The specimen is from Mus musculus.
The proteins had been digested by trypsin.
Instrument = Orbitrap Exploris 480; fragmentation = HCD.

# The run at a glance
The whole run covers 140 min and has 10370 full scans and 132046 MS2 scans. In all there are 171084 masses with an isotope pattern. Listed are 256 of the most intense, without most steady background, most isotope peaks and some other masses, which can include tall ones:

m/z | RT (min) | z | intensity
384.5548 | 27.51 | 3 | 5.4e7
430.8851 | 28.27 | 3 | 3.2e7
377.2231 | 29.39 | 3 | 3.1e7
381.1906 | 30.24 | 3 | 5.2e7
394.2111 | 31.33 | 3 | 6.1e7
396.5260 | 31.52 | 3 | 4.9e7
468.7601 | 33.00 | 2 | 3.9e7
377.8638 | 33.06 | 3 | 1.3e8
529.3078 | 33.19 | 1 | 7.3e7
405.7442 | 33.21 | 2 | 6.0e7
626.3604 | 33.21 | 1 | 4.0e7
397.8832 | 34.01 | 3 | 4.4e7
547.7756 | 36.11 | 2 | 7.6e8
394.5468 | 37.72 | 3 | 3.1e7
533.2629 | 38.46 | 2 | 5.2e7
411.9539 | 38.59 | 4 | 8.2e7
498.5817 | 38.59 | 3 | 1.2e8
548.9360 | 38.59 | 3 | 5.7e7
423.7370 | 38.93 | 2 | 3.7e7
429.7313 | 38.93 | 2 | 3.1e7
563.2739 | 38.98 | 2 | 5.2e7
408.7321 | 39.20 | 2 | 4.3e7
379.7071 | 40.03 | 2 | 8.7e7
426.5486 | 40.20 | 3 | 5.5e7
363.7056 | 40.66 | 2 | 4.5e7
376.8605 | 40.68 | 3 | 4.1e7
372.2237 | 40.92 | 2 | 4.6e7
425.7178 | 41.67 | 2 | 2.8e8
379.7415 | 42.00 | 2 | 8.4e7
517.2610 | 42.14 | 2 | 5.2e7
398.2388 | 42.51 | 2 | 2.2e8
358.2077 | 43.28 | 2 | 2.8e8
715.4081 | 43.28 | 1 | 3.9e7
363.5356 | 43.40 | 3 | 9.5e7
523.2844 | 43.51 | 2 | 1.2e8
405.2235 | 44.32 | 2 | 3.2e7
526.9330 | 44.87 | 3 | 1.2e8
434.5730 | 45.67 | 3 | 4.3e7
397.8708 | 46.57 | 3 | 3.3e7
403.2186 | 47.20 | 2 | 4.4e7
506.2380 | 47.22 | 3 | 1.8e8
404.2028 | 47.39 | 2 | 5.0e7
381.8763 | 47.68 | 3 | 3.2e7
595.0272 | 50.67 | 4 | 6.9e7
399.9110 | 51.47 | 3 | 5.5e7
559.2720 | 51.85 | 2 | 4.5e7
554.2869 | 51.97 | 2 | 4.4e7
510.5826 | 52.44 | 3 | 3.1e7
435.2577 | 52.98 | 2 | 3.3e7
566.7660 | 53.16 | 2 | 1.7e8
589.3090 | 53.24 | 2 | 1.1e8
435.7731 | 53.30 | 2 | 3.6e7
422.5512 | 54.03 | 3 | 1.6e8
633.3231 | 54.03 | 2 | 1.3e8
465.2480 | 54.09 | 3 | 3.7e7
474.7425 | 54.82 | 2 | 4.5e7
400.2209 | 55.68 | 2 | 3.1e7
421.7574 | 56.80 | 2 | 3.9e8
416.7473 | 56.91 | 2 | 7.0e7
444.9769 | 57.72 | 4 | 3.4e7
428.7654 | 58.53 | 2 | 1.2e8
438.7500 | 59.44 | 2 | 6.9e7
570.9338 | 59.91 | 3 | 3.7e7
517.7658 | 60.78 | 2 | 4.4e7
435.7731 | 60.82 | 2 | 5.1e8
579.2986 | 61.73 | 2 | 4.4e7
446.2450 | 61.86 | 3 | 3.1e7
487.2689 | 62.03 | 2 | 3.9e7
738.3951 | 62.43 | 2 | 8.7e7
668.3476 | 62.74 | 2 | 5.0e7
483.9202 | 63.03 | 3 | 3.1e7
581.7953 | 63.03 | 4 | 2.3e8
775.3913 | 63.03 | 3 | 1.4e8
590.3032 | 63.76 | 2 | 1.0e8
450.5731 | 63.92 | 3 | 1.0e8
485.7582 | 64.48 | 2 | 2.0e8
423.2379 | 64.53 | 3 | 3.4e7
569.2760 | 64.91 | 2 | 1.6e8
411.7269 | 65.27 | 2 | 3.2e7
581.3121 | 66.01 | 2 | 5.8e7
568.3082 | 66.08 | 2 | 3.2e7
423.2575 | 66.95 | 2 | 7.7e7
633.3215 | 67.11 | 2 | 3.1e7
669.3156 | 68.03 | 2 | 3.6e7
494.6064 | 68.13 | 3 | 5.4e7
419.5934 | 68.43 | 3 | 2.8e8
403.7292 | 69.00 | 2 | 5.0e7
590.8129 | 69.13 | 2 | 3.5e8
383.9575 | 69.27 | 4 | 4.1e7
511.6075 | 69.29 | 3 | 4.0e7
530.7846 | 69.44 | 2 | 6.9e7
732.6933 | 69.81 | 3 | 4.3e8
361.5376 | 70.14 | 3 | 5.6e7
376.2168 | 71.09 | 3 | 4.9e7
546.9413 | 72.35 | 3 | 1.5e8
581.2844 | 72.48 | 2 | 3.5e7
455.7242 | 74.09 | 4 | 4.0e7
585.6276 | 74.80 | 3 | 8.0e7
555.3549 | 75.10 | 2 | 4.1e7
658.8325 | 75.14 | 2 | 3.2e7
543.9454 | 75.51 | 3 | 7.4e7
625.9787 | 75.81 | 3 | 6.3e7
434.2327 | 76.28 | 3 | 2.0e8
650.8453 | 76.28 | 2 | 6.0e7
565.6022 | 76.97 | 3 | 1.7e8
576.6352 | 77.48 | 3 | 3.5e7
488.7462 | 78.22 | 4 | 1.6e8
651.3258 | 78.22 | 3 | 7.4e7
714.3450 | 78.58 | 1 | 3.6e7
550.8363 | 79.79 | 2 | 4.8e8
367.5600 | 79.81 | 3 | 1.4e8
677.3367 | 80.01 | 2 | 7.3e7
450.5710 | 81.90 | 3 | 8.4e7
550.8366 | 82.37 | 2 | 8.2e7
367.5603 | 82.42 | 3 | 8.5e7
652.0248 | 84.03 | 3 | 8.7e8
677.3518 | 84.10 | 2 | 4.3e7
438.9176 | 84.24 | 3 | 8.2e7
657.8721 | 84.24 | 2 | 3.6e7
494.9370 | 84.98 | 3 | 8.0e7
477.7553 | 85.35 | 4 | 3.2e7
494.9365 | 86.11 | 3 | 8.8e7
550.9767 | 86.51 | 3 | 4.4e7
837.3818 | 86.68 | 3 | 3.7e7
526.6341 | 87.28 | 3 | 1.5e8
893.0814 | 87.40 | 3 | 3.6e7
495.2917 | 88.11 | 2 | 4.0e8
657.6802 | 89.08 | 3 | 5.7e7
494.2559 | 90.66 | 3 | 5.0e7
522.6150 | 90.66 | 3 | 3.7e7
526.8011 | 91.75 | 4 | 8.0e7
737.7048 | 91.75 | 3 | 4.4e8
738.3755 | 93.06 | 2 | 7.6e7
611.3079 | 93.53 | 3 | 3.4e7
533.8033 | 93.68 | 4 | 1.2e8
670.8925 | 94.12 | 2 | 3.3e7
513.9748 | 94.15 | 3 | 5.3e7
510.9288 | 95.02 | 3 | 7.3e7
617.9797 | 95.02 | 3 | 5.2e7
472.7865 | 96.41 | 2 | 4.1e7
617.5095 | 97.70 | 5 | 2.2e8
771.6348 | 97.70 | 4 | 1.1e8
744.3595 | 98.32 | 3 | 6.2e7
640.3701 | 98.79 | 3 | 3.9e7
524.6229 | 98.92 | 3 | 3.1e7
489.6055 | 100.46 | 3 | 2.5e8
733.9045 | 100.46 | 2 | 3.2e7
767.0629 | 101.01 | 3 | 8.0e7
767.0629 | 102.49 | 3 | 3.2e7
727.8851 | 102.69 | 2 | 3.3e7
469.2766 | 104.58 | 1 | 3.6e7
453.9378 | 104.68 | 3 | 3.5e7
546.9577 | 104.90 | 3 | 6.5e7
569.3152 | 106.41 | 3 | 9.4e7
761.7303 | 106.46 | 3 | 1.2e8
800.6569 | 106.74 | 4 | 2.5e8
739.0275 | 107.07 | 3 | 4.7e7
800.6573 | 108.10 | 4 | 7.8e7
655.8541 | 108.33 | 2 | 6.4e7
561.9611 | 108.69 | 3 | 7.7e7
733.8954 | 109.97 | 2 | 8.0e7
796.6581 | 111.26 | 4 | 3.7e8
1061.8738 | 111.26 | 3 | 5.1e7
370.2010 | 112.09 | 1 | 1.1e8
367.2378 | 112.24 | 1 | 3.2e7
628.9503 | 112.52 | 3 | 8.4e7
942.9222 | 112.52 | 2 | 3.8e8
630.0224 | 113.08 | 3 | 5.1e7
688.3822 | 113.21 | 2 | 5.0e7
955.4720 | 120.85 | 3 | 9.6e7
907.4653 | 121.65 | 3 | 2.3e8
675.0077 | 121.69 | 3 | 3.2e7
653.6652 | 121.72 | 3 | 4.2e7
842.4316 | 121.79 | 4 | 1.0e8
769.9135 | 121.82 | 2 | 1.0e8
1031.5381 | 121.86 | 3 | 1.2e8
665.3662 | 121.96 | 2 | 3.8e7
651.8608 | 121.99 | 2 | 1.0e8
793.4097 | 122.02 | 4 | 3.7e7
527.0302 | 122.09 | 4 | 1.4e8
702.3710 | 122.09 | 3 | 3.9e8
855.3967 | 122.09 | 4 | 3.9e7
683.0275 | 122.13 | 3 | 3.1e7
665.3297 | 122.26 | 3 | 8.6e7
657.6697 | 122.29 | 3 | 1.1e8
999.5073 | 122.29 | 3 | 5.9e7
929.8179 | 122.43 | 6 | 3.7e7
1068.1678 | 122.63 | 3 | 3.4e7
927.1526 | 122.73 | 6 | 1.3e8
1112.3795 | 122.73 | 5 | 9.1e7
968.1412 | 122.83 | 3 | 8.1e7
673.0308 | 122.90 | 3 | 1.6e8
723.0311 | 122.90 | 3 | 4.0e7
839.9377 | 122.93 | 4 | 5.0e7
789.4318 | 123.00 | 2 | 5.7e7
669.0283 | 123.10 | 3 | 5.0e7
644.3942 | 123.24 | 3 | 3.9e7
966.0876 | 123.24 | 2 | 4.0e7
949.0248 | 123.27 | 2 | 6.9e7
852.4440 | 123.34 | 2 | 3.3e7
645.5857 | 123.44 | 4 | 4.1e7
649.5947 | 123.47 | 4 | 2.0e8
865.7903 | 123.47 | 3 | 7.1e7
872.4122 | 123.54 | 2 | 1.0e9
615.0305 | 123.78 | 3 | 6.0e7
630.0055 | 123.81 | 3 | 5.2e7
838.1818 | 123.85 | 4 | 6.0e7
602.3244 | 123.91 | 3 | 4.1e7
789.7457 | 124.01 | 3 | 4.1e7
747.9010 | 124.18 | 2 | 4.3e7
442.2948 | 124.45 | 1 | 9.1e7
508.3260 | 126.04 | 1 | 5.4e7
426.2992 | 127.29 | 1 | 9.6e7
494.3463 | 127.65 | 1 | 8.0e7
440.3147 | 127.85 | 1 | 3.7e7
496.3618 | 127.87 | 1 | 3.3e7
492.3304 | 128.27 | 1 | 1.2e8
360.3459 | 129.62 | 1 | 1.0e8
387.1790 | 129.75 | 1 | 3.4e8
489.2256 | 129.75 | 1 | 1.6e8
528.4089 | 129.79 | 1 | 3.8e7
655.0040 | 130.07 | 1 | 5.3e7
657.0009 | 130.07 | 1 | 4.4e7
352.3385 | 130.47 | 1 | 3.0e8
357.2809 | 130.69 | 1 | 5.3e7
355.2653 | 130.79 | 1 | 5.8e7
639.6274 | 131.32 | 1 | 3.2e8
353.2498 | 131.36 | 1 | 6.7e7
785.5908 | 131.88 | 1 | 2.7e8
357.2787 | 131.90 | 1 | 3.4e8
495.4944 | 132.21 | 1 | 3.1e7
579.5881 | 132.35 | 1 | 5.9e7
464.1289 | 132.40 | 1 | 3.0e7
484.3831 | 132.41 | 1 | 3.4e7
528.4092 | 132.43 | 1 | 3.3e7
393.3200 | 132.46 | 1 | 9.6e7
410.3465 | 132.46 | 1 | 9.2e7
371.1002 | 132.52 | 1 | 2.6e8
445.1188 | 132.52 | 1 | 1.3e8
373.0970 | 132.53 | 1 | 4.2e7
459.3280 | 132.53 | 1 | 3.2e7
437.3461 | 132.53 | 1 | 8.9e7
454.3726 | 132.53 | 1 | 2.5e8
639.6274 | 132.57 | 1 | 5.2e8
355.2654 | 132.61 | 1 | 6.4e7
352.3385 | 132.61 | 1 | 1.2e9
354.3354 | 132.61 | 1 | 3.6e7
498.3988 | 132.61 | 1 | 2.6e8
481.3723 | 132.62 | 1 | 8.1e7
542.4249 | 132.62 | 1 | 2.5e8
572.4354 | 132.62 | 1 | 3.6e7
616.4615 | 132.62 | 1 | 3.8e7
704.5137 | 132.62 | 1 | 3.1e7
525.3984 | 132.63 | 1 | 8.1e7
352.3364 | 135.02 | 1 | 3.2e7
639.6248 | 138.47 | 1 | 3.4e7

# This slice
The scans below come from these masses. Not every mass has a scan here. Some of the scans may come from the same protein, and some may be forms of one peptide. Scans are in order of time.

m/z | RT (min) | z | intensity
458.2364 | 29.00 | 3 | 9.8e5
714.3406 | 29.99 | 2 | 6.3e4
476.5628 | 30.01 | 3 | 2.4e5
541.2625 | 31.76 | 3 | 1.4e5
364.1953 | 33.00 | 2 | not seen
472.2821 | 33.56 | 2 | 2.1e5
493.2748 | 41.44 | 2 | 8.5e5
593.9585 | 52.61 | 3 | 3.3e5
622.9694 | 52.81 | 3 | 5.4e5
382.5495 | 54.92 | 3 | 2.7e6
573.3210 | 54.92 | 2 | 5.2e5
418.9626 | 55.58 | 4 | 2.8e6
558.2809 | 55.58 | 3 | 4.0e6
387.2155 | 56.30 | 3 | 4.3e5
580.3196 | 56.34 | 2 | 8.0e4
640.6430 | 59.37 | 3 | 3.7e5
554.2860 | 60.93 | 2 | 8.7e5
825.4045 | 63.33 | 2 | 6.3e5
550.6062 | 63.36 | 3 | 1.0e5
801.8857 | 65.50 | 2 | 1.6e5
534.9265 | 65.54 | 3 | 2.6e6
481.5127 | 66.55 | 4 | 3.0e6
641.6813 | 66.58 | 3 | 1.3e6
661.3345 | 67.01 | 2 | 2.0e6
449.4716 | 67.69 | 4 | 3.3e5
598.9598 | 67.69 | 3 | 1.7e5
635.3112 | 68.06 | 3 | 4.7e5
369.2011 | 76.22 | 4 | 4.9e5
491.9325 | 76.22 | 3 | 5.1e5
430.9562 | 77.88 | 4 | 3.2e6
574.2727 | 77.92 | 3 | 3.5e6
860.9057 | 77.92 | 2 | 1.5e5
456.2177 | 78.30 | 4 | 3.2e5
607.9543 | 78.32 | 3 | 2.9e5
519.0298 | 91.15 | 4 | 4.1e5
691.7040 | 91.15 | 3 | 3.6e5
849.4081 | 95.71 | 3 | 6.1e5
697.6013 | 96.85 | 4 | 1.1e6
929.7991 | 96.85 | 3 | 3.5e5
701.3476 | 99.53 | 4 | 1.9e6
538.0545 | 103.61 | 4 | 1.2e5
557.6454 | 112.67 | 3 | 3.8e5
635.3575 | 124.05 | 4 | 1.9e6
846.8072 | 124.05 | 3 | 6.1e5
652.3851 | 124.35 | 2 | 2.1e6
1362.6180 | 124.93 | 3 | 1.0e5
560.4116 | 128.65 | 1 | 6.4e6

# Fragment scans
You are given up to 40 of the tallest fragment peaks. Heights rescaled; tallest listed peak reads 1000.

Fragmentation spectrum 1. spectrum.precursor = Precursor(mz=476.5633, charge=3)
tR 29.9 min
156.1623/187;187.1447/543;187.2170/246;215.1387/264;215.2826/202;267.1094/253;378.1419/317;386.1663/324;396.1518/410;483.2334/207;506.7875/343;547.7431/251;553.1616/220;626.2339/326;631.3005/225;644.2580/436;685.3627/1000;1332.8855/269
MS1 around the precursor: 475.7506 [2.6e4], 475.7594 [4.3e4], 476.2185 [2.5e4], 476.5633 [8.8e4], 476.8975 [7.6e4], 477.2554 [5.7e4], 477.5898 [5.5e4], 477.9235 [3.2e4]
Candidate: TLREQGVEEHET - fairly high
Source protein: Talin-1 (Tln1, P26039)
Peak identities: y3 (386.17) | y5 (644.26) | b2 (215.14) | b6 (685.36) | y5-H2O (626.23) | a2 (187.14) | EH internal (267.11) | EEH-H2O internal (378.14) | EEH internal (396.15)

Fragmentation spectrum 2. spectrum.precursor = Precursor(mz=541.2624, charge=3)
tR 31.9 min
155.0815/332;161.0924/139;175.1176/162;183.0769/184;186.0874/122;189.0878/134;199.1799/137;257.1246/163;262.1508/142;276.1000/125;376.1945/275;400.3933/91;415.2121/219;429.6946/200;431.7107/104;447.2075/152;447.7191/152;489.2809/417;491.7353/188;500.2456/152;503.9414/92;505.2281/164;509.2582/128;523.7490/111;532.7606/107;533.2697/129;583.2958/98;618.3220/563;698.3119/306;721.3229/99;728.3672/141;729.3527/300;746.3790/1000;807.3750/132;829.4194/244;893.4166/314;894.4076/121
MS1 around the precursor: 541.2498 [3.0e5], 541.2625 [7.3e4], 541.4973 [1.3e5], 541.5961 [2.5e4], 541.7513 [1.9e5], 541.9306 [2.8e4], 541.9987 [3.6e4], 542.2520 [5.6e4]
Candidate: unidentified
Some peaks fit a peptide that may have been co-isolated: STM(+15.99)QELNSR, 2+, precursor 541.25. Ions: y1 (175.12) | b2 (189.09) | y2 (262.15) | y3 (376.19) | y4 (489.28) | y5 (618.32) | y6 (746.38) | y7 (893.42)

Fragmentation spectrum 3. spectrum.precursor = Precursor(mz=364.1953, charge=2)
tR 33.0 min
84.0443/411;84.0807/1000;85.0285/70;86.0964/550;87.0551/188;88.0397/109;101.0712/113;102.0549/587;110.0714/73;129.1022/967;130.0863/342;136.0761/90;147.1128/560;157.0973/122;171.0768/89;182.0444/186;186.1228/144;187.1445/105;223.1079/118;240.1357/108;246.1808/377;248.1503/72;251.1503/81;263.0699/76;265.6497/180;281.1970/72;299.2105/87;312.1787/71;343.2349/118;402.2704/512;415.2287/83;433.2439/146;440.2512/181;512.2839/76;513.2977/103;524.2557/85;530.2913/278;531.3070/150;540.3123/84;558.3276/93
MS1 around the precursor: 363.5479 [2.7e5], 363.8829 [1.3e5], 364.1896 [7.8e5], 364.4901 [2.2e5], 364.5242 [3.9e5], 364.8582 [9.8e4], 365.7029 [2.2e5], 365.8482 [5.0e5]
Candidate: not identified

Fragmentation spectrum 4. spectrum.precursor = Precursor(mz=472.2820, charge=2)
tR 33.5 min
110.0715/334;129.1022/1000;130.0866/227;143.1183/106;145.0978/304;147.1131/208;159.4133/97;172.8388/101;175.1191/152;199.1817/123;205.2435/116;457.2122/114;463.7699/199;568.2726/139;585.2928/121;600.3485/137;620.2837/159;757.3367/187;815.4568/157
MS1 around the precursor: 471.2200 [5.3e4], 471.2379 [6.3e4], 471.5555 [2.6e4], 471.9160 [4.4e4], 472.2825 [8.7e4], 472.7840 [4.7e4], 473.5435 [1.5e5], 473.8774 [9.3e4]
Candidate: unassigned

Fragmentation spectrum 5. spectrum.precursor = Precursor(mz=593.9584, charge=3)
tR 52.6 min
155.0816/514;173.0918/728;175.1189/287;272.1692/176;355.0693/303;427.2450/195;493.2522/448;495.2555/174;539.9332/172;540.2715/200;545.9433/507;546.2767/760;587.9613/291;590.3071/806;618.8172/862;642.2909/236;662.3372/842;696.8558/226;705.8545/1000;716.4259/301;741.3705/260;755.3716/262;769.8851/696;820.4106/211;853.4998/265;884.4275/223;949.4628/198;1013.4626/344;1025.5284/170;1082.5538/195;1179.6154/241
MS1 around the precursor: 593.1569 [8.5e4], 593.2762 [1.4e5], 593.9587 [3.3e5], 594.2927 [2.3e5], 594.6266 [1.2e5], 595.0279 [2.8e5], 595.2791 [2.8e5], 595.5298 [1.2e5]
Candidate: SGPGASSGPGGDHSELIVR - high
Source protein: Elongation factor 1-delta (Eef1d, P57776)
Peak identities: y1 (175.12) | y6 (716.43) | y7 (853.50) | y7^2 (427.25) | y9 (1025.53) | y10 (1082.55) | y11 (1179.62) | y11^2 (590.31) | y12^2 (618.82) | y13^2 (662.34) | y14^2 (705.85) | y15^2 (741.37) | y16^2 (769.89) | y17^3 (545.94) | y14-H2O^2 (696.86) | p-H2O^3 (587.96) | GP internal (155.08) | y17^3+i (546.28)

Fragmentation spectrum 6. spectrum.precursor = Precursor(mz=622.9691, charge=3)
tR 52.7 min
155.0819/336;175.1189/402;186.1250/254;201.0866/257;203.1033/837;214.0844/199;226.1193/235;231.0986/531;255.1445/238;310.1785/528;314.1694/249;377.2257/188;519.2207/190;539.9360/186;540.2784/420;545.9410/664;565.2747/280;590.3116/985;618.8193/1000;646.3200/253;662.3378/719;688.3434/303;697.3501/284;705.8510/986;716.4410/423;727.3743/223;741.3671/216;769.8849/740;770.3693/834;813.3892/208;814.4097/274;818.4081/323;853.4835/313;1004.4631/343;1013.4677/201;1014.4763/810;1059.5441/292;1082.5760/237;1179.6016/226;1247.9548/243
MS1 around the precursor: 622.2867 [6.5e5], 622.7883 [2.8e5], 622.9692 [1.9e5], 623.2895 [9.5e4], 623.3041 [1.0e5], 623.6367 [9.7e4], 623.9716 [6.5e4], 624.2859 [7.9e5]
Compared with scan 5, this peptide measures about 87.03 Da heavier. Recurring here: scan 5's y11, y11^2, y12^2, y13^2, y14^2, y15^2, y16^2 and y17^3.
Candidate: SSGPGASSGPGGDHSELIVR - high
Source protein: Elongation factor 1-delta (Eef1d, P57776)
Peak identities: y1 (175.12) | y6 (716.44) | y7 (853.48) | y10 (1082.58) | y11 (1179.60) | y11^2 (590.31) | y12^2 (618.82) | y13^2 (662.34) | y14^2 (705.85) | y15^2 (741.37) | y16^2 (769.88) | y17^2 (818.41) | y17^3 (545.94) | y14-NH3^2 (697.35) | b3-H2O (214.08) | GP internal (155.08) | PGA internal (226.12)

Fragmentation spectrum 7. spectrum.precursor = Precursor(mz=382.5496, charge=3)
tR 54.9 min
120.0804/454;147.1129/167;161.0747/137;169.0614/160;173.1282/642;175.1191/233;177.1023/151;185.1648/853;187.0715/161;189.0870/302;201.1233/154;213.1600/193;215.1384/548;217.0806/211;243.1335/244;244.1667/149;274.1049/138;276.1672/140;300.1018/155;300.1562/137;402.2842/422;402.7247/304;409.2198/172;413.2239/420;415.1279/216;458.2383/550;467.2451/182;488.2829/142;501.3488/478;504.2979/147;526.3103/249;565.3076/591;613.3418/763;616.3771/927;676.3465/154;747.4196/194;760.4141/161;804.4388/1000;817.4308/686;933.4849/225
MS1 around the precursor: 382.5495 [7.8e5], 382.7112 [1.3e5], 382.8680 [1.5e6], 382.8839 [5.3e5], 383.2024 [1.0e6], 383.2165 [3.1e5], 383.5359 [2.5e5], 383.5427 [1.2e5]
Candidate: VLEGMDVVRK - high
Source protein: Peptidyl-prolyl cis-trans isomerase B (Ppib, P24369)
Peak identities: y1 (147.11) | y3 (402.28) | y4 (501.35) | y5 (616.38) | y6 (747.42) | y7 (804.44) | y7^2 (402.72) | y8 (933.48) | y8^2 (467.25) | b2 (213.16) | y8-H2O^2 (458.24) | a2 (185.16) | EG-H2O internal (169.06) | EG internal (187.07) | LE-CO internal (215.14) | LE internal (243.13) | LEG internal (300.16)
Probable second peptide in the scan: LSEGFSIHTR, 3+, precursor 382.87. Ions: y1 (175.12) | b2 (201.12) | y2 (276.17) | y3 (413.22) | y4 (526.31) | y5 (613.34) | y6 (760.41) | y7 (817.43)

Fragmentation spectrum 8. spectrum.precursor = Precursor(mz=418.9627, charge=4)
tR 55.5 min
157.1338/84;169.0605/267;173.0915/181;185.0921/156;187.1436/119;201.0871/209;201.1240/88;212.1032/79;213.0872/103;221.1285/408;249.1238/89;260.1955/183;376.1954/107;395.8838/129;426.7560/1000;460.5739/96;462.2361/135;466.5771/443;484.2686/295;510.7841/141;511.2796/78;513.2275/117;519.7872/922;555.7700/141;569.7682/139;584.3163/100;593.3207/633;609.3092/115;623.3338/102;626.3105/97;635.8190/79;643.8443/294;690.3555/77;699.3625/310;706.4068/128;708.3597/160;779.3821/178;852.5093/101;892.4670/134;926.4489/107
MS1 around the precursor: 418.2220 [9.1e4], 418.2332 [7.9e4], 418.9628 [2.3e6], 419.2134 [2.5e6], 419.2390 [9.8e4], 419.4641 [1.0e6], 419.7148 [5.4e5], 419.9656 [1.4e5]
Candidate: EGAETFADHREGILK - high
Source protein: Talin-1 (Tln1, P26039)
Peak identities: y2 (260.20) | y3^2 (187.14) | y7 (852.51) | y7^2 (426.76) | y8^2 (484.27) | y9^2 (519.79) | y10^2 (593.32) | y10^3 (395.88) | y11^2 (643.84) | y12^2 (708.36) | y9-H2O^2 (510.78) | y10-H2O^2 (584.32) | y12-H2O^2 (699.36) | b2-H2O (169.06) | AE-CO internal (173.09) | AE internal (201.09) | TF-CO internal (221.13) | TF internal (249.12)

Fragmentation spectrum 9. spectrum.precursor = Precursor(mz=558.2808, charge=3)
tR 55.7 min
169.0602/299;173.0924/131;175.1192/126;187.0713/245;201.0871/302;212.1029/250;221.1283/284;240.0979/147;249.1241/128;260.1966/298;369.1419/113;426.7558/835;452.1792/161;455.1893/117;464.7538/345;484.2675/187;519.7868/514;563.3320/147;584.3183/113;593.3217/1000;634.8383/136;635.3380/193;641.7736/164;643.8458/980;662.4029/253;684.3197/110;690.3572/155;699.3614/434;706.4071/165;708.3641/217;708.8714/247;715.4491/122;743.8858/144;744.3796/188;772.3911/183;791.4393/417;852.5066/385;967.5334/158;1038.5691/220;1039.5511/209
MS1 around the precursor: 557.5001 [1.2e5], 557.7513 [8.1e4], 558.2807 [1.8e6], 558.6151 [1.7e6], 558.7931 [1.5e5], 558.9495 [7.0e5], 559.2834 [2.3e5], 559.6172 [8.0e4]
Same neutral mass as scan 8, in a different charge state and at about the same time. Recurring here: that scan's y2, y7, y7^2, y8^2, y9^2, y10^2, y11^2 and y12^2.
Candidate: EGAETFADHREGILK - high
Source protein: Talin-1 (Tln1, P26039)
Peak identities: y2 (260.20) | y6 (715.45) | y7 (852.51) | y7^2 (426.76) | y8 (967.53) | y8^2 (484.27) | y9 (1038.57) | y9^2 (519.79) | y10^2 (593.32) | y11^2 (643.85) | y12^2 (708.36) | y13^2 (743.89) | y14^2 (772.39) | b2 (187.07) | y10-H2O^2 (584.32) | y11-H2O^2 (634.84) | y11-NH3^2 (635.34) | y12-H2O^2 (699.36) | b2-H2O (169.06) | b3-H2O (240.10) | b4-H2O (369.14) | b12-H2O^2 (641.77) | AE-CO internal (173.09) | AE internal (201.09) | TF-CO internal (221.13) | TF internal (249.12) | y12^2+i (708.87)

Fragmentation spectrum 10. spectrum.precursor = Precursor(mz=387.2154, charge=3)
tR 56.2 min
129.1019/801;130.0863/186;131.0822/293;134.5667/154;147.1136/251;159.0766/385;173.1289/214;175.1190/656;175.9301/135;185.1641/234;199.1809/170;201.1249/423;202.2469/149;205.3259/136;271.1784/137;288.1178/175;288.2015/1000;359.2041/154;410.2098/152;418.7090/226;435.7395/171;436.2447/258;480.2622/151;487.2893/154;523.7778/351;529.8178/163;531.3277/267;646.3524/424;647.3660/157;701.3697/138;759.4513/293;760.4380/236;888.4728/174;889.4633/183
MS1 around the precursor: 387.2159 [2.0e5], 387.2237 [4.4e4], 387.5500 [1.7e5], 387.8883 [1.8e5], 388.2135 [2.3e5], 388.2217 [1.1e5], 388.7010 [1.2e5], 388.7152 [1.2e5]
Candidate: LSAELDKDLR - high
Source protein: Vinexin (Sorbs3, Q9R1Z8)
Peak identities: y1 (175.12) | y2 (288.20) | y4 (531.33) | y5 (646.35) | y7 (888.47) | y8^2 (480.26) | y9^2 (523.78) | b2 (201.12) | y2-NH3 (271.18) | y7-H2O^2 (435.74) | a2 (173.13) | SA-CO internal (131.08) | SA internal (159.08) | SAE internal (288.12)

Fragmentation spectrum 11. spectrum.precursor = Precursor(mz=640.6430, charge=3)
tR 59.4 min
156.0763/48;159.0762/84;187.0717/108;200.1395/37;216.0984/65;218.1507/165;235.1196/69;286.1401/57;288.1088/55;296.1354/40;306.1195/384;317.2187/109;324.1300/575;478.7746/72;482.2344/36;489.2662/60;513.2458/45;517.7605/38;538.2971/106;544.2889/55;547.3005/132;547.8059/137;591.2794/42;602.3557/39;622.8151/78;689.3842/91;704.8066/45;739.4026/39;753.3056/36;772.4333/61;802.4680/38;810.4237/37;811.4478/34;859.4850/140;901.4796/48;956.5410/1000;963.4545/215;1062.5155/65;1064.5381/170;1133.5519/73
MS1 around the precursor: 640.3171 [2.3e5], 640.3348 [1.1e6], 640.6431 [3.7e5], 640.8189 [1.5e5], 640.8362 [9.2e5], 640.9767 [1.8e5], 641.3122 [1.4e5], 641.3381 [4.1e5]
Candidate: GEVLIHQVQYQEM(+15.99)DSK - fairly high
Source protein: Scavenger receptor cysteine-rich type 1 protein M130 (Cd163, Q2VLH6)
Peak identities: y6 (753.31) | y11^2 (704.81) | b2 (187.07) | b3 (286.14) | a2 (159.08)

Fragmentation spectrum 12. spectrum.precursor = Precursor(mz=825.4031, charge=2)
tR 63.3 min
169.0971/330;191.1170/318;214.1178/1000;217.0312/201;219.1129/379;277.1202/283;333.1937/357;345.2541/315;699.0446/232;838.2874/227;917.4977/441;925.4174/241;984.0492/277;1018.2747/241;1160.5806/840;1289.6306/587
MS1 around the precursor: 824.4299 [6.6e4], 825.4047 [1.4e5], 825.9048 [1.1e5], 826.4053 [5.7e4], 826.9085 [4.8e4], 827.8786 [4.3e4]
Candidate: AAAFEDQENETVVVK - fairly high
Source protein: Talin-1 (Tln1, P26039)
Peak identities: y3 (345.25) | y8 (917.50) | y10 (1160.58) | y11 (1289.63) | b3 (214.12) | AF-CO internal (191.12) | AF internal (219.11) | FE internal (277.12)

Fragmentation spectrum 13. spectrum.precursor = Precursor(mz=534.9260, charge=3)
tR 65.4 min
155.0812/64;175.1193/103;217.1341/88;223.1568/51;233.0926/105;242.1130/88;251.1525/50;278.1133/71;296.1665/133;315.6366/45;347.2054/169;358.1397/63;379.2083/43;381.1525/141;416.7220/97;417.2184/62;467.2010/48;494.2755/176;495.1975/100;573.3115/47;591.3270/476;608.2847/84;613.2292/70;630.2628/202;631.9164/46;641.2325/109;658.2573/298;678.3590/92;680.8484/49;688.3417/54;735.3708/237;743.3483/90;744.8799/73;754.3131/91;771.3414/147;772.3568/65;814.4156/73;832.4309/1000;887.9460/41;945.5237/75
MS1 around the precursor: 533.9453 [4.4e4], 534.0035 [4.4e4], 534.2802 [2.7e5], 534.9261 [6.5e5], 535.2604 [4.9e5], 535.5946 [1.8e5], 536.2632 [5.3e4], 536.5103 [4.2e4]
Candidate: YNDQHIPGSPFTAR - high
Source protein: Filamin-A (Flna, Q8BTM8)
Peak identities: y1 (175.12) | y3 (347.21) | y4 (494.28) | y5 (591.33) | y5^2 (296.17) | y6 (678.36) | y7 (735.37) | y8 (832.43) | y8^2 (416.72) | y9 (945.52) | b2 (278.11) | b5 (658.26) | b6 (771.34) | y5-H2O (573.31) | y8-H2O (814.42) | b5-NH3 (641.23) | b6-NH3 (754.31) | a5 (630.26) | a6 (743.35) | PG internal (155.08) | HI-CO internal (223.16) | PGS internal (242.11) | HI internal (251.15) | QHI internal (379.21) | DQH internal (381.15) | NDQH internal (495.20)

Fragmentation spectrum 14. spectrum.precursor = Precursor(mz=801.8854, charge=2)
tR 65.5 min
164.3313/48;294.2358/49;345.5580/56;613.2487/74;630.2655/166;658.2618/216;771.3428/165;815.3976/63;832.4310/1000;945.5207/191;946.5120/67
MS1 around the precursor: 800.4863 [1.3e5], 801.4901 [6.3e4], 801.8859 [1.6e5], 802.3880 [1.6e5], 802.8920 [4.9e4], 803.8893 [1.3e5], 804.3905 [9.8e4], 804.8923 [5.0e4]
Same neutral mass as scan 13, in a different charge state and at about the same time. The peaks in common include that scan's b5, b6, y8 and y9.
Candidate: YNDQHIPGSPFTAR - low
Source protein: Filamin-A (Flna, Q8BTM8), if the peptide is right
Peak identities: y8 (832.43) | y9 (945.52) | b5 (658.26) | b6 (771.34) | y8-NH3 (815.40) | a5 (630.27)

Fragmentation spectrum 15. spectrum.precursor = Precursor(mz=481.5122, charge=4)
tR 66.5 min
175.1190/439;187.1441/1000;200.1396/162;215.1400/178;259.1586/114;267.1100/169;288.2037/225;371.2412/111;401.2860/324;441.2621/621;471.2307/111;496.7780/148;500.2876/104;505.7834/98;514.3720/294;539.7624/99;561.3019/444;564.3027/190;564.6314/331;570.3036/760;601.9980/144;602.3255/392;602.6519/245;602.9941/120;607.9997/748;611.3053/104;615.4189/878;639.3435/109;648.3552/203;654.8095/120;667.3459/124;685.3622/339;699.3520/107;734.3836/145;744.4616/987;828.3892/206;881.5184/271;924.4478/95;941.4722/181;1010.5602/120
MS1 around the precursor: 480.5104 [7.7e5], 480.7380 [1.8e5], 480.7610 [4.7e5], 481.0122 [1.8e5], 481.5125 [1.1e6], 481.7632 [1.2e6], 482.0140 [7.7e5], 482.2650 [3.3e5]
Against scan 1, the neutral mass is about 495.35 Da heavier. Recurring here: that scan's b2 and b6. Shifted by that mass: that scan's y3 to 881.52 (y7 here).
Candidate: TLREQGVEEHETLLLR - high
Source protein: Talin-1 (Tln1, P26039)
Peak identities: y1 (175.12) | y2 (288.20) | y3 (401.29) | y4 (514.37) | y5 (615.42) | y6 (744.46) | y7 (881.52) | y7^2 (441.26) | y8 (1010.56) | y8^2 (505.78) | y9^2 (570.30) | y11^2 (648.36) | y15^3 (608.00) | b2 (215.14) | b3 (371.24) | b4 (500.29) | b6 (685.36) | b11^2 (654.81) | y8-H2O^2 (496.78) | y9-H2O^2 (561.30) | y11-H2O^2 (639.34) | b5-NH3 (611.31) | b6-H2O (667.35) | a2 (187.14) | EH internal (267.11) | REQG internal (471.23)

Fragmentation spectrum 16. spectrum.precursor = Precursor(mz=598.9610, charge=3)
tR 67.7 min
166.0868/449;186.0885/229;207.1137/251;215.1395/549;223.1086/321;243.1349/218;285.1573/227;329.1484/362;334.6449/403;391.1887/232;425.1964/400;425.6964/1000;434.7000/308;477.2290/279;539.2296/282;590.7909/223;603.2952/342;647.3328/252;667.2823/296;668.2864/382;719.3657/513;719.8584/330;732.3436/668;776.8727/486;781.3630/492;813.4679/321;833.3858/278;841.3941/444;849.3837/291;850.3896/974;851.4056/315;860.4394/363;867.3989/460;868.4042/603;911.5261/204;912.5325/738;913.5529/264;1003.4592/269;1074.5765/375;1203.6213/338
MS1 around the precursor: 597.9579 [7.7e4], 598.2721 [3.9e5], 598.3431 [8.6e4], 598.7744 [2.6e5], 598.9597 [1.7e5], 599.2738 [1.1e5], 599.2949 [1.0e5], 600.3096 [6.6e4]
Candidate: LEDSFETLKEHYQR - high
Source protein: Transmembrane and coiled-coil domains protein 1 (Tmcc1, Q69ZZ6)
Peak identities: y4 (603.30) | y5 (732.34) | y6 (860.44) | y8 (1074.58) | y9 (1203.62) | y11^2 (719.37) | y12^2 (776.87) | y13^2 (841.39) | b2 (243.13) | a2 (215.14)

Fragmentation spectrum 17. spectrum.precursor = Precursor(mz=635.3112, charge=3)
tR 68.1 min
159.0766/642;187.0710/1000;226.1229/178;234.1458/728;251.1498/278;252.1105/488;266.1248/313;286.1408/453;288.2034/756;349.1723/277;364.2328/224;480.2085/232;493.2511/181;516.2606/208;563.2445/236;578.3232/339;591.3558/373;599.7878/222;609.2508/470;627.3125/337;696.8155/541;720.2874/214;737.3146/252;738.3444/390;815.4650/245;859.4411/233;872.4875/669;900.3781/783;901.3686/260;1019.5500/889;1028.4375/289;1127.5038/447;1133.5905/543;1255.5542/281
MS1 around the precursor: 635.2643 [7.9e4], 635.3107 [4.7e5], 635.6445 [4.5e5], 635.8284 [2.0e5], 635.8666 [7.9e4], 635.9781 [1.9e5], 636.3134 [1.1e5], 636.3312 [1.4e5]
Relative to scan 11, the neutral mass is about 16.00 Da lighter. Shared peaks include that scan's b2 and b3. Shifted by that mass, divided by the ion's charge: scan 11's y6 to 737.31, y11^2 to 696.82.
Candidate: GEVLIHQVQYQEMDSK - high
Source protein: Scavenger receptor cysteine-rich type 1 protein M130 (Cd163, Q2VLH6)
Peak identities: y2 (234.15) | y3 (349.17) | y4 (480.21) | y5 (609.25) | y6 (737.31) | y7 (900.38) | y8 (1028.44) | y9 (1127.50) | y10 (1255.55) | y11^2 (696.82) | y14^2 (859.44) | b2 (187.07) | b3 (286.14) | y6-NH3 (720.29) | a2 (159.08) | IH internal (251.15) | HQ internal (266.12) | LIH internal (364.23) | HQVQ internal (493.25)
Probable second peptide in the scan: HNFGPITTDIR, 2+, precursor 635.83. Ions: b2 (252.11) | y2 (288.20) | y7 (815.47) | y8 (872.49) | y9 (1019.55) | y10 (1133.59)

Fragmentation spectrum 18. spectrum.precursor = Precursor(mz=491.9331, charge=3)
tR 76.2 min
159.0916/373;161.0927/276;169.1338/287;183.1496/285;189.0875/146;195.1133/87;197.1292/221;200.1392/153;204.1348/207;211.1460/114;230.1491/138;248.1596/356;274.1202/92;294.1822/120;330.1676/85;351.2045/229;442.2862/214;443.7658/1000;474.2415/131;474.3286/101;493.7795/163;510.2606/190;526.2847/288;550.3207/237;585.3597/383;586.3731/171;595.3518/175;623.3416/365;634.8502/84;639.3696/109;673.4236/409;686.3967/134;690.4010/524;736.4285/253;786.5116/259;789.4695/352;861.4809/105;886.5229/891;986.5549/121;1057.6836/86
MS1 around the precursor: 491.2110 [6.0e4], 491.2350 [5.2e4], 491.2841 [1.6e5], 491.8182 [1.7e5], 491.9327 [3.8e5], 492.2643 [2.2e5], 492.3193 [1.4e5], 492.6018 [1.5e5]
Candidate: TSWLDGKHVVFGK - high
Source protein: Peptidyl-prolyl cis-trans isomerase B (Ppib, P24369)
Peak identities: y2 (204.13) | y3 (351.20) | y6 (686.40) | y9 (986.55) | y9^2 (493.78) | y10^2 (550.32) | b2 (189.09) | y11-NH3^2 (634.85) | a2 (161.09) | immonium W (159.09)

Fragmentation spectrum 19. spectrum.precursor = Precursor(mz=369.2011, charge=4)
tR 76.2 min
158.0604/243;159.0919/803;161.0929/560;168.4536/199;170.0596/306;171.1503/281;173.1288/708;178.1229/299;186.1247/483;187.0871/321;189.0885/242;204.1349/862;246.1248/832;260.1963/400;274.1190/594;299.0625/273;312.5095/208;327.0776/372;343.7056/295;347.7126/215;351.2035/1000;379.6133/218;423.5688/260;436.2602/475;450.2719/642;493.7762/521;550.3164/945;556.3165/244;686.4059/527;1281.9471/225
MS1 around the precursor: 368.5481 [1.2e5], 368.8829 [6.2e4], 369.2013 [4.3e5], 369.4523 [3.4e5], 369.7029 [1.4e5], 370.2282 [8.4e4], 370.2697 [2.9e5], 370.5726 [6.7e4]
Same neutral mass as scan 18, in a different charge state and at about the same time. The peaks in common include that scan's b2, y2, y3, y6, y9^2 and y10^2.
Candidate: TSWLDGKHVVFGK - high
Source protein: Peptidyl-prolyl cis-trans isomerase B (Ppib, P24369)
Peak identities: y2 (204.13) | y3 (351.20) | y4 (450.27) | y6 (686.41) | y6^2 (343.71) | y8^2 (436.26) | y9^2 (493.78) | y10^2 (550.32) | b2 (189.09) | y2-H2O (186.12) | a2 (161.09) | SW-CO internal (246.12) | SW internal (274.12) | immonium W (159.09)

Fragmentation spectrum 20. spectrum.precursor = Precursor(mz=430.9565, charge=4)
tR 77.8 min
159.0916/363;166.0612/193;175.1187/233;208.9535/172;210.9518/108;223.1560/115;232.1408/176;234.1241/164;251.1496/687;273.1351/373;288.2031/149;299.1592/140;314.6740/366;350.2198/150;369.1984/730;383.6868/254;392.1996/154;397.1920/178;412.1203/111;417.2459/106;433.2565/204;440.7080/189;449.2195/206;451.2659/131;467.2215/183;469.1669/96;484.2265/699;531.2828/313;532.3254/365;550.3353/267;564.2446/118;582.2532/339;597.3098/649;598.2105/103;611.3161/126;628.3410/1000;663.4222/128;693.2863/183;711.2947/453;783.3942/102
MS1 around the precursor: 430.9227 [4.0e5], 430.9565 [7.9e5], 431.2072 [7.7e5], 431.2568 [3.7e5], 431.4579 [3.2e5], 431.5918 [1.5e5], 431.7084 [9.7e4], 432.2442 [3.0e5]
Candidate: LHTDDELNWLDHGR - high
Source protein: Talin-1 (Tln1, P26039)
Peak identities: y1 (175.12) | y2 (232.14) | y3 (369.20) | y4 (484.23) | y5 (597.31) | y5^2 (299.16) | y6 (783.39) | y6^2 (392.20) | y7^2 (449.22) | b2 (251.15) | b4 (467.22) | b5 (582.25) | b6 (711.29) | y6-NH3^2 (383.69) | y7-NH3^2 (440.71) | b5-H2O (564.24) | b6-H2O (693.29) | a2 (223.16) | HTDD internal (469.17) | immonium W (159.09)
Probable second peptide in the scan: LHVTVLPNELR, 3+, precursor 430.92. Ions: y2 (288.20) | b3 (350.22) | y3 (417.25) | b4 (451.27) | b5 (550.34) | y5 (628.34) | b6 (663.42)

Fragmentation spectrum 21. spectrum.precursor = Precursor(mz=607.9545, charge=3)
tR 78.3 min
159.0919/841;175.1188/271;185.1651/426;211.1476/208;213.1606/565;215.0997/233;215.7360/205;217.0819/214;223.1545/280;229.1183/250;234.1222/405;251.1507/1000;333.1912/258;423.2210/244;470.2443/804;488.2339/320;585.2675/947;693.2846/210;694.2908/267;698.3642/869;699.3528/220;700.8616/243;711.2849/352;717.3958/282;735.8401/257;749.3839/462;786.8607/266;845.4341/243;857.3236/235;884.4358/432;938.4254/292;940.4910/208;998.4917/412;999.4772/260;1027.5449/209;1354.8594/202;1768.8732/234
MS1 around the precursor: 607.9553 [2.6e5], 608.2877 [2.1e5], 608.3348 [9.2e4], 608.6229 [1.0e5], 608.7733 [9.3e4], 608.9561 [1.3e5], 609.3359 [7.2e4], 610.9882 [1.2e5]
Relative to scan 20, this peptide measures about 101.04 Da heavier. The peaks in common include that scan's b2 and b6. Moved by the same mass: scan 20's y2 to 333.19 (y3 here), y3 to 470.24 (y4 here), y4 to 585.27 (y5 here), y5 to 698.36 (y6 here), y6 to 884.44 (y7 here).
Candidate: LHTDDELNWLDHGRT - high
Source protein: Talin-1 (Tln1, P26039)
Peak identities: y3 (333.19) | y4 (470.24) | y5 (585.27) | y6 (698.36) | y7 (884.44) | y8 (998.49) | y12^2 (735.84) | b2 (251.15) | b6 (711.28) | b8 (938.43) | b6-H2O (693.28) | a2 (223.15) | TD internal (217.08) | LD internal (229.12) | immonium W (159.09)

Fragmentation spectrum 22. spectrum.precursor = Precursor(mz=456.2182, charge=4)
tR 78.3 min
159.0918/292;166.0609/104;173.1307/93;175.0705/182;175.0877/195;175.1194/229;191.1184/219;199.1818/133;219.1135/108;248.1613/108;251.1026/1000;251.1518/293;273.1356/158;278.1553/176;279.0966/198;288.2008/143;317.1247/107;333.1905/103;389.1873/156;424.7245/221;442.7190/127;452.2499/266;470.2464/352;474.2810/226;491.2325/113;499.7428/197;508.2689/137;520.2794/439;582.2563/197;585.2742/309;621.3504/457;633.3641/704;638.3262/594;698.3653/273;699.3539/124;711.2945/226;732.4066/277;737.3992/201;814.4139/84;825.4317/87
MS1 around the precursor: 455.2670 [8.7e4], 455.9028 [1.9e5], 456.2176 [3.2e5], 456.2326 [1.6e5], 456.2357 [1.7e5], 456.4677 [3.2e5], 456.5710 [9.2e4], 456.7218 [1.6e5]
The same neutral mass as scan 21, in a different charge state and at about the same time. Shared peaks include scan 21's b2, b6, y3, y4, y5 and y6.
Candidate: LHTDDELNWLDHGRT - high
Source protein: Talin-1 (Tln1, P26039)
Peak identities: y3 (333.19) | y4 (470.25) | y5 (585.27) | y6 (698.37) | y7^2 (442.72) | y8^2 (499.74) | b2 (251.15) | b5 (582.26) | b6 (711.29) | y8-NH3^2 (491.23) | immonium W (159.09)

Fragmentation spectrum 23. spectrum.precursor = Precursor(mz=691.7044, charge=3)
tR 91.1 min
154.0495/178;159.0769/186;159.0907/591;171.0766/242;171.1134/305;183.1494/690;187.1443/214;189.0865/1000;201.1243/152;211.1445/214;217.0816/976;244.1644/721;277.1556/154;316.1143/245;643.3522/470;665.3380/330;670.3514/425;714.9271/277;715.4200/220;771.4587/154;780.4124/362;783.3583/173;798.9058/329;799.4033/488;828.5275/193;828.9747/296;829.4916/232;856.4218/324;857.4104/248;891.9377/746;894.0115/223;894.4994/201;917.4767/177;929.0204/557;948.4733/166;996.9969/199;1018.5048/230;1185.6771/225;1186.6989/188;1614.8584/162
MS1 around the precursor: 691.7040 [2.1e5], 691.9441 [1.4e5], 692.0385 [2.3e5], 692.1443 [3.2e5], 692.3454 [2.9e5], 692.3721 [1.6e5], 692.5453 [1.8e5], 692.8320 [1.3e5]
Candidate: SEAEDILETEKTKLELPK - fairly high
Source protein: Plasminogen receptor (KT) (Plgrkt, Q9D3P8)
Peak identities: y2 (244.16) | y7 (828.53) | y10 (1186.70) | y12^2 (714.93) | y13^2 (771.46) | y14^2 (828.97) | y16^2 (929.02) | b2 (217.08) | a2 (189.09) | AED internal (316.11)

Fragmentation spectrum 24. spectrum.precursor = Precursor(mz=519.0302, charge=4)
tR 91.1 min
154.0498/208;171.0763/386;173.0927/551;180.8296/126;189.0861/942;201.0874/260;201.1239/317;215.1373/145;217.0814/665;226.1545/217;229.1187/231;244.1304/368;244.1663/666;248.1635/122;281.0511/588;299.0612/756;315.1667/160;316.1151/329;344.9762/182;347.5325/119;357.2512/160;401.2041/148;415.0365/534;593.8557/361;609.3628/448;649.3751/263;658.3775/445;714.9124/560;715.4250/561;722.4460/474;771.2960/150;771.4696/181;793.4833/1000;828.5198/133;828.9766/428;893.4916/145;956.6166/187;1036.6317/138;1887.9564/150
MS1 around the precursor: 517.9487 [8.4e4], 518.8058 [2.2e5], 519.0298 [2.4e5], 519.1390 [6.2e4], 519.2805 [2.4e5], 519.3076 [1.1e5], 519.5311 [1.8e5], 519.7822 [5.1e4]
Same neutral mass as scan 23, in a different charge state and at about the same time. The peaks in common include scan 23's b2, y2, y7, y12^2, y13^2 and y14^2.
Candidate: SEAEDILETEKTKLELPK - high
Source protein: Plasminogen receptor (KT) (Plgrkt, Q9D3P8)
Peak identities: y2 (244.17) | y3 (357.25) | y7 (828.52) | y8 (956.62) | y10^2 (593.86) | y11^2 (658.38) | y12^2 (714.91) | y13^2 (771.47) | y14^2 (828.98) | y15^2 (893.49) | b2 (217.08) | y2-H2O (226.15) | y11-H2O^2 (649.38) | a2 (189.09) | AED internal (316.12)

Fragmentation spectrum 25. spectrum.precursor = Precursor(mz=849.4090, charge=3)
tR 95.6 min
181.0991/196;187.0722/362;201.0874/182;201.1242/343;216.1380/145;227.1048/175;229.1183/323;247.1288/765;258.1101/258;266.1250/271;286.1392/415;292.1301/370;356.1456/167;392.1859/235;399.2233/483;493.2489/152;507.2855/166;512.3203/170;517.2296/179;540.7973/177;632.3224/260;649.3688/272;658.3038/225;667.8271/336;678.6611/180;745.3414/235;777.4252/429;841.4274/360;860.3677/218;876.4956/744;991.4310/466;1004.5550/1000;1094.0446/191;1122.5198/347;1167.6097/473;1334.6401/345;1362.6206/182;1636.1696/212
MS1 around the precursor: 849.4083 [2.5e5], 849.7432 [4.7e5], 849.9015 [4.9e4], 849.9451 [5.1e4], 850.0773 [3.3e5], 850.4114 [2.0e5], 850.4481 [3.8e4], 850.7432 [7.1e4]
Candidate: GEVLIHQVQYQEMDSKADDLDL - fairly high
Source protein: Scavenger receptor cysteine-rich type 1 protein M130 (Cd163, Q2VLH6)
Peak identities: y2 (247.13) | b2 (187.07) | b3 (286.14) | b4 (399.22) | b6 (649.37) | b7 (777.43) | b8 (876.50) | b9 (1004.56) | b10 (1167.61) | y2-H2O (229.12) | QE internal (258.11) | HQ internal (266.13) | QY internal (292.13) | HQVQ internal (493.25)

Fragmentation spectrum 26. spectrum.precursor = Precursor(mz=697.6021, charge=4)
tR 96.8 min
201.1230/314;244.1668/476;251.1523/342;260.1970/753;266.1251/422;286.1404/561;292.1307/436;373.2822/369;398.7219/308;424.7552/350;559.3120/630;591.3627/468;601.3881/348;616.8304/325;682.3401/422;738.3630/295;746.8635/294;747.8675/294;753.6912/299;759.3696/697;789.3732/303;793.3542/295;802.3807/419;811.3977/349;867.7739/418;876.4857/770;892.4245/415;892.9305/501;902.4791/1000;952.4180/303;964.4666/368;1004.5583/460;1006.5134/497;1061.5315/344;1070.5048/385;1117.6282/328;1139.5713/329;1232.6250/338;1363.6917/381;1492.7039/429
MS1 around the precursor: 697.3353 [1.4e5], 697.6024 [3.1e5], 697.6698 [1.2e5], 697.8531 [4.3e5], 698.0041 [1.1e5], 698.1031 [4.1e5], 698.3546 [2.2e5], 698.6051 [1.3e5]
Compared with scan 25, this peptide measures about 241.17 Da heavier. Shared peaks include scan 25's b3, b8 and b9.
Candidate: GEVLIHQVQYQEMDSKADDLDLLK - high
Source protein: Scavenger receptor cysteine-rich type 1 protein M130 (Cd163, Q2VLH6)
Peak identities: y2 (260.20) | y3 (373.28) | y5 (601.39) | y8 (902.48) | y10 (1117.63) | y10^2 (559.31) | y11 (1232.63) | y11^2 (616.83) | y12 (1363.69) | y12^2 (682.34) | y13 (1492.70) | y13^2 (746.86) | y15^2 (892.42) | y19^3 (759.37) | y22^3 (867.77) | b3 (286.14) | b8 (876.49) | b9 (1004.56) | y13-NH3^2 (738.36) | y14-NH3^2 (802.38) | IH internal (251.15) | HQ internal (266.13) | QY internal (292.13) | y15^2+i (892.93)

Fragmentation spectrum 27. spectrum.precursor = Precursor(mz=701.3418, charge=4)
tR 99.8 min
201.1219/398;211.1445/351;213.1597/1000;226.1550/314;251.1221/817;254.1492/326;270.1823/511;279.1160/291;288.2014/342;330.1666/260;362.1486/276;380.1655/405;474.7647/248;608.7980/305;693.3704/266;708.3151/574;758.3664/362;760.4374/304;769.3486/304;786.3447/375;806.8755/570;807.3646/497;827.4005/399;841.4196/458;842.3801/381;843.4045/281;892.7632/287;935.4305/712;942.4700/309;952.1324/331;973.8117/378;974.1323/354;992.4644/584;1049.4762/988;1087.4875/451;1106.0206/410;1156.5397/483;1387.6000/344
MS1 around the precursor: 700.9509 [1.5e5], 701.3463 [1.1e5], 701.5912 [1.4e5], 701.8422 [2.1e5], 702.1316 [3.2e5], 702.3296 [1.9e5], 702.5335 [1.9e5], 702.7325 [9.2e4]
Candidate: IVMFTIDIGEAPKGQDMETEAHQNK - fairly high
Source protein: Transmembrane emp24 domain-containing protein 2 (Tmed2, Q9R0Q3)
Peak identities: y7 (827.40) | y9 (1087.49) | y12 (1387.60) | y14^2 (806.88) | y15^2 (842.38) | y17^2 (935.43) | y19^2 (1049.48) | y20^2 (1106.02) | y21^2 (1156.54) | b2 (213.16) | TID internal (330.17) | MFT internal (380.17)

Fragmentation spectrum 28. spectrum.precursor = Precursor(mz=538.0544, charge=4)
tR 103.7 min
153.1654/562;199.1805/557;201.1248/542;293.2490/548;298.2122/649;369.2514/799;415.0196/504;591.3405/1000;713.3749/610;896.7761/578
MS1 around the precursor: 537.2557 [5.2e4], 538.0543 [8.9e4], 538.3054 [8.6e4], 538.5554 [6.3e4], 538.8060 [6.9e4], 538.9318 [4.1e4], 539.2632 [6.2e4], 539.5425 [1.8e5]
Candidate: LLAALLEDEGGNGRPLLQAAK - low
Source protein: Talin-1 (Tln1, P26039), if the peptide is right
Peak identities: y12^2 (591.34) | y14^2 (713.37) | b3 (298.21) | b4 (369.25) | y2-NH3 (201.12) | a2 (199.18)

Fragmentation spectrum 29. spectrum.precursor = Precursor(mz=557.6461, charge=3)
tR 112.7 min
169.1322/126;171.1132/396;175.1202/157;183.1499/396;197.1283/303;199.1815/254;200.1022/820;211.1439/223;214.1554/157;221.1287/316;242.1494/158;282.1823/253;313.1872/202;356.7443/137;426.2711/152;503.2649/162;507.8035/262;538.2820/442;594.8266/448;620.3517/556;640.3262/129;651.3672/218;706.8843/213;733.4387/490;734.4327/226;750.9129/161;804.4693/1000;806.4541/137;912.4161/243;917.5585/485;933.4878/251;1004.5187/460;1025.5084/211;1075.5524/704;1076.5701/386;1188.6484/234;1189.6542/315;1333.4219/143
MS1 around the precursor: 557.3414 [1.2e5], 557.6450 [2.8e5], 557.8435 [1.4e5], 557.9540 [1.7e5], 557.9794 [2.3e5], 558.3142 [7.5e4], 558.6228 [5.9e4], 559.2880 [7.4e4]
Candidate: GIAQIIAAQEEMLRK - high
Source protein: Talin-1 (Tln1, P26039)
Peak identities: y7 (933.49) | y8 (1004.52) | y9 (1075.55) | y9^2 (538.28) | y10 (1188.65) | y10^2 (594.83) | y11^2 (651.37) | y13^2 (750.91) | b2 (171.11) | b3 (242.15) | y12-NH3^2 (706.88) | a3 (214.16) | IAQ internal (313.19) | IAQI internal (426.27) | y10+i (1189.65)

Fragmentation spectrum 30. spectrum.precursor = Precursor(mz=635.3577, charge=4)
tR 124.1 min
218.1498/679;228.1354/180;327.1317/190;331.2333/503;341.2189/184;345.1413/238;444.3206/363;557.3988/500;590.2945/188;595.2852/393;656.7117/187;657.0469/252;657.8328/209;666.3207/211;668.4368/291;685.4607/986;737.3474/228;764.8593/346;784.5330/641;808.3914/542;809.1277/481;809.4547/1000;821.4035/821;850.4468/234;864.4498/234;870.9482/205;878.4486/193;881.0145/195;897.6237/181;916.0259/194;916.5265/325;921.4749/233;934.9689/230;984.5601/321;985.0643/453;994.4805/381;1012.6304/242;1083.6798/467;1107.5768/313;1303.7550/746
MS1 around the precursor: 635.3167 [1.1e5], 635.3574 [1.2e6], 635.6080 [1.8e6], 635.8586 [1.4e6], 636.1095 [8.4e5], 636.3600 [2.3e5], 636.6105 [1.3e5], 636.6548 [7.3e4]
Candidate: LGDTALHAAAWKGYADIVQLLLAK - high
Source protein: Osteoclast-stimulating factor 1 (Ostf1, Q62422)
Peak identities: y2 (218.15) | y3 (331.23) | y4 (444.32) | y5 (557.40) | y6 (685.46) | y7 (784.53) | y8 (897.62) | y9 (1012.63) | y10 (1083.68) | y12 (1303.76) | y17^2 (916.03) | y18^2 (984.56) | y18^3 (656.71) | y23^3 (809.13) | b9 (850.45) | b10 (921.47) | b11 (1107.58) | b16^2 (821.40) | y6-NH3 (668.44) | VQ internal (228.14) | IVQ internal (341.22) | GDTA internal (345.14) | y18^3+i (657.05) | y17^2+i (916.53) | y18^2+i (985.06)

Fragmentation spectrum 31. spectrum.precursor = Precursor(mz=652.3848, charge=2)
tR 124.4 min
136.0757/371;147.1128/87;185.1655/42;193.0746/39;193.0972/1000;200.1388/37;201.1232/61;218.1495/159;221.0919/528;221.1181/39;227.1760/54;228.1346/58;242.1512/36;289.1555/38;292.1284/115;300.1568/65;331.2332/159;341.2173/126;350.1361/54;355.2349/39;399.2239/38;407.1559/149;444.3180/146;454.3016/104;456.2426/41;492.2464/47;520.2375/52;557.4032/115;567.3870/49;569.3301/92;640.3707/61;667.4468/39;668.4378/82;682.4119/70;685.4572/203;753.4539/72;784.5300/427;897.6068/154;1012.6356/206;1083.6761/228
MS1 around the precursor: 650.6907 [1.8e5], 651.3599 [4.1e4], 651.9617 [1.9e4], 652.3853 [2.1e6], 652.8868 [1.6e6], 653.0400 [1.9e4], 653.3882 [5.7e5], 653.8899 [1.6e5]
Relative to scan 30, this peptide measures about 1234.65 Da lighter. Shared peaks include that scan's y3, y4, y5, y6, y7, y8, y9 and y10.
Candidate: GYADIVQLLLAK - high
Source protein: Osteoclast-stimulating factor 1 (Ostf1, Q62422)
Peak identities: y1 (147.11) | y2 (218.15) | y3 (331.23) | y4 (444.32) | y5 (557.40) | y6 (685.46) | y7 (784.53) | y8 (897.61) | y9 (1012.64) | y10 (1083.68) | b2 (221.09) | b3 (292.13) | b4 (407.16) | b5 (520.24) | y2-H2O (200.14) | y2-NH3 (201.12) | y6-NH3 (668.44) | a2 (193.10) | a5 (492.25) | LL internal (227.18) | VQ internal (228.13) | QL internal (242.15) | ADI internal (300.16) | IVQ internal (341.22) | YAD internal (350.14) | QLL internal (355.23) | ADIV internal (399.22) | IVQL internal (454.30) | DIVQ internal (456.24) | immonium Y (136.08)

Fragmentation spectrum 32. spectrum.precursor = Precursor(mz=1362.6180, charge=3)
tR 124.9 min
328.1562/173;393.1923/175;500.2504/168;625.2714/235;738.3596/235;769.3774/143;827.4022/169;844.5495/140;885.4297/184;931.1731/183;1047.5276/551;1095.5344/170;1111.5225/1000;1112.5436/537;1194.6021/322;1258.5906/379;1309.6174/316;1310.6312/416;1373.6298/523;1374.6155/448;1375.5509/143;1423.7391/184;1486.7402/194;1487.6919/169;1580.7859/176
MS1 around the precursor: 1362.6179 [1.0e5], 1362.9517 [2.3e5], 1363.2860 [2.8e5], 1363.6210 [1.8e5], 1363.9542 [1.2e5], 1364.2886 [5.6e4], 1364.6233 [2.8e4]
Candidate: SLGQNPTEAELQDMINEVDADGNGTIDFPEFLTMM(+15.99)AR - medium; SLGQNPTEAELQDMINEVDADGNGTIDFPEFLTM(+15.99)MAR - very low
Too few site-determining ions to place the modification firmly.
Source protein: Calmodulin-1 (Calm1, P0DP26)
Peak identities under the best match: y3 (393.19) | y5 (625.27) | y6 (738.36) | y7 (885.43) | y9 (1111.52) | y10 (1258.59) | y11 (1373.63) | b5 (500.25) | b8 (827.40) | y9-CH4SO (1047.53) | y10-CH4SO (1194.60) | y11-CH4SO (1309.62) | y11-CH4SO+i (1310.63)

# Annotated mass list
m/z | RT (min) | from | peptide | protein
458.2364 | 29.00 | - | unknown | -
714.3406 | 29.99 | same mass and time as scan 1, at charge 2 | TLREQGVEEHET | Tln1
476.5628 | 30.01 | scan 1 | TLREQGVEEHET | Tln1
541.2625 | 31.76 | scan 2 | unknown | -
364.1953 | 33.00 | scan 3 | unknown | -
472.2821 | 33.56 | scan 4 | unknown | -
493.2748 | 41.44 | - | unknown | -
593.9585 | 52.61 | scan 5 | SGPGASSGPGGDHSELIVR | Eef1d
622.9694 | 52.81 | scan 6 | SSGPGASSGPGGDHSELIVR | Eef1d
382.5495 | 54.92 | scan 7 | VLEGMDVVRK | Ppib
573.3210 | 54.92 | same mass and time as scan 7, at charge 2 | VLEGMDVVRK | Ppib
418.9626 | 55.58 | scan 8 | EGAETFADHREGILK | Tln1
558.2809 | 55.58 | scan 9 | EGAETFADHREGILK | Tln1
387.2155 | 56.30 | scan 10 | LSAELDKDLR | Sorbs3
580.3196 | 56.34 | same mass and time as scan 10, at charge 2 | LSAELDKDLR | Sorbs3
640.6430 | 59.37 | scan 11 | GEVLIHQVQYQEM(+15.99)DSK | Cd163
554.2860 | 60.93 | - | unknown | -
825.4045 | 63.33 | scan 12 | AAAFEDQENETVVVK | Tln1
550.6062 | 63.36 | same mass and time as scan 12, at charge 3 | AAAFEDQENETVVVK | Tln1
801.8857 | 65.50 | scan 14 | YNDQHIPGSPFTAR (uncertain) | Flna, if the peptide is right
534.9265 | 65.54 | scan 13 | YNDQHIPGSPFTAR | Flna
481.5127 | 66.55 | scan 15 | TLREQGVEEHETLLLR | Tln1
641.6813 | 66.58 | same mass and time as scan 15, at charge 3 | TLREQGVEEHETLLLR | Tln1
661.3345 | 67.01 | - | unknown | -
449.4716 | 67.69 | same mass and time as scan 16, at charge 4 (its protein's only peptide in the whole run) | LEDSFETLKEHYQR | Tmcc1 (rests on one peptide)
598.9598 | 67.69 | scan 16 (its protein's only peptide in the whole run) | LEDSFETLKEHYQR | Tmcc1 (rests on one peptide)
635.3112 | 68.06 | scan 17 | GEVLIHQVQYQEMDSK | Cd163
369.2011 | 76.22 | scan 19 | TSWLDGKHVVFGK | Ppib
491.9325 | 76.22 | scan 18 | TSWLDGKHVVFGK | Ppib
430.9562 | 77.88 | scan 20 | LHTDDELNWLDHGR | Tln1
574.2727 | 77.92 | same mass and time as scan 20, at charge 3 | LHTDDELNWLDHGR | Tln1
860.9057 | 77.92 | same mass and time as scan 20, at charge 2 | LHTDDELNWLDHGR | Tln1
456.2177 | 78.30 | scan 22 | LHTDDELNWLDHGRT | Tln1
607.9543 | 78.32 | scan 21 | LHTDDELNWLDHGRT | Tln1
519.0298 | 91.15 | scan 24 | SEAEDILETEKTKLELPK | Plgrkt
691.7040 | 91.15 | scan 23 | SEAEDILETEKTKLELPK | Plgrkt
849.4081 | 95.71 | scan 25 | GEVLIHQVQYQEMDSKADDLDL | Cd163
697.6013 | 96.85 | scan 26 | GEVLIHQVQYQEMDSKADDLDLLK | Cd163
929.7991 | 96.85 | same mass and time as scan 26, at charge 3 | GEVLIHQVQYQEMDSKADDLDLLK | Cd163
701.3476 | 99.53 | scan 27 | IVMFTIDIGEAPKGQDMETEAHQNK | Tmed2
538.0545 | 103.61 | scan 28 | LLAALLEDEGGNGRPLLQAAK (uncertain) | Tln1, if the peptide is right
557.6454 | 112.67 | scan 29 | GIAQIIAAQEEMLRK | Tln1
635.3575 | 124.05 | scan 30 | LGDTALHAAAWKGYADIVQLLLAK | Ostf1
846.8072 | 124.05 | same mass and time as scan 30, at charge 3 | LGDTALHAAAWKGYADIVQLLLAK | Ostf1
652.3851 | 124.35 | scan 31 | GYADIVQLLLAK | Ostf1
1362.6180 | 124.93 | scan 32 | SLGQNPTEAELQDMINEVDADGNGTIDFPEFLTMM(+15.99)AR (site uncertain) | Calm1
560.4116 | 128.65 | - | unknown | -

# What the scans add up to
- Scans 1, 8, 9, 12, 15, 20, 21, 22 and 29: 7 peptides of Talin-1 (Tln1, P26039). These scans cover residues 165-194, 2007-2021, 2477-2491 and 2497-2511 of its 2541 residues. Scan 28 may belong here too.
- Scans 5 and 6: 2 peptides of Elongation factor 1-delta (Eef1d, P57776). These scans cover residues 64-83 of its 281 residues.
- Scans 7, 18 and 19: 2 peptides of Peptidyl-prolyl cis-trans isomerase B (Ppib, P24369). These scans cover residues 159-181 of its 216 residues.
- Scans 11, 17, 25 and 26: 3 peptides of Scavenger receptor cysteine-rich type 1 protein M130 (Cd163, Q2VLH6). These scans cover residues 1082-1105 of its 1121 residues.
- Scans 30 and 31: 2 peptides of Osteoclast-stimulating factor 1 (Ostf1, Q62422). These scans cover residues 139-162 of its 215 residues.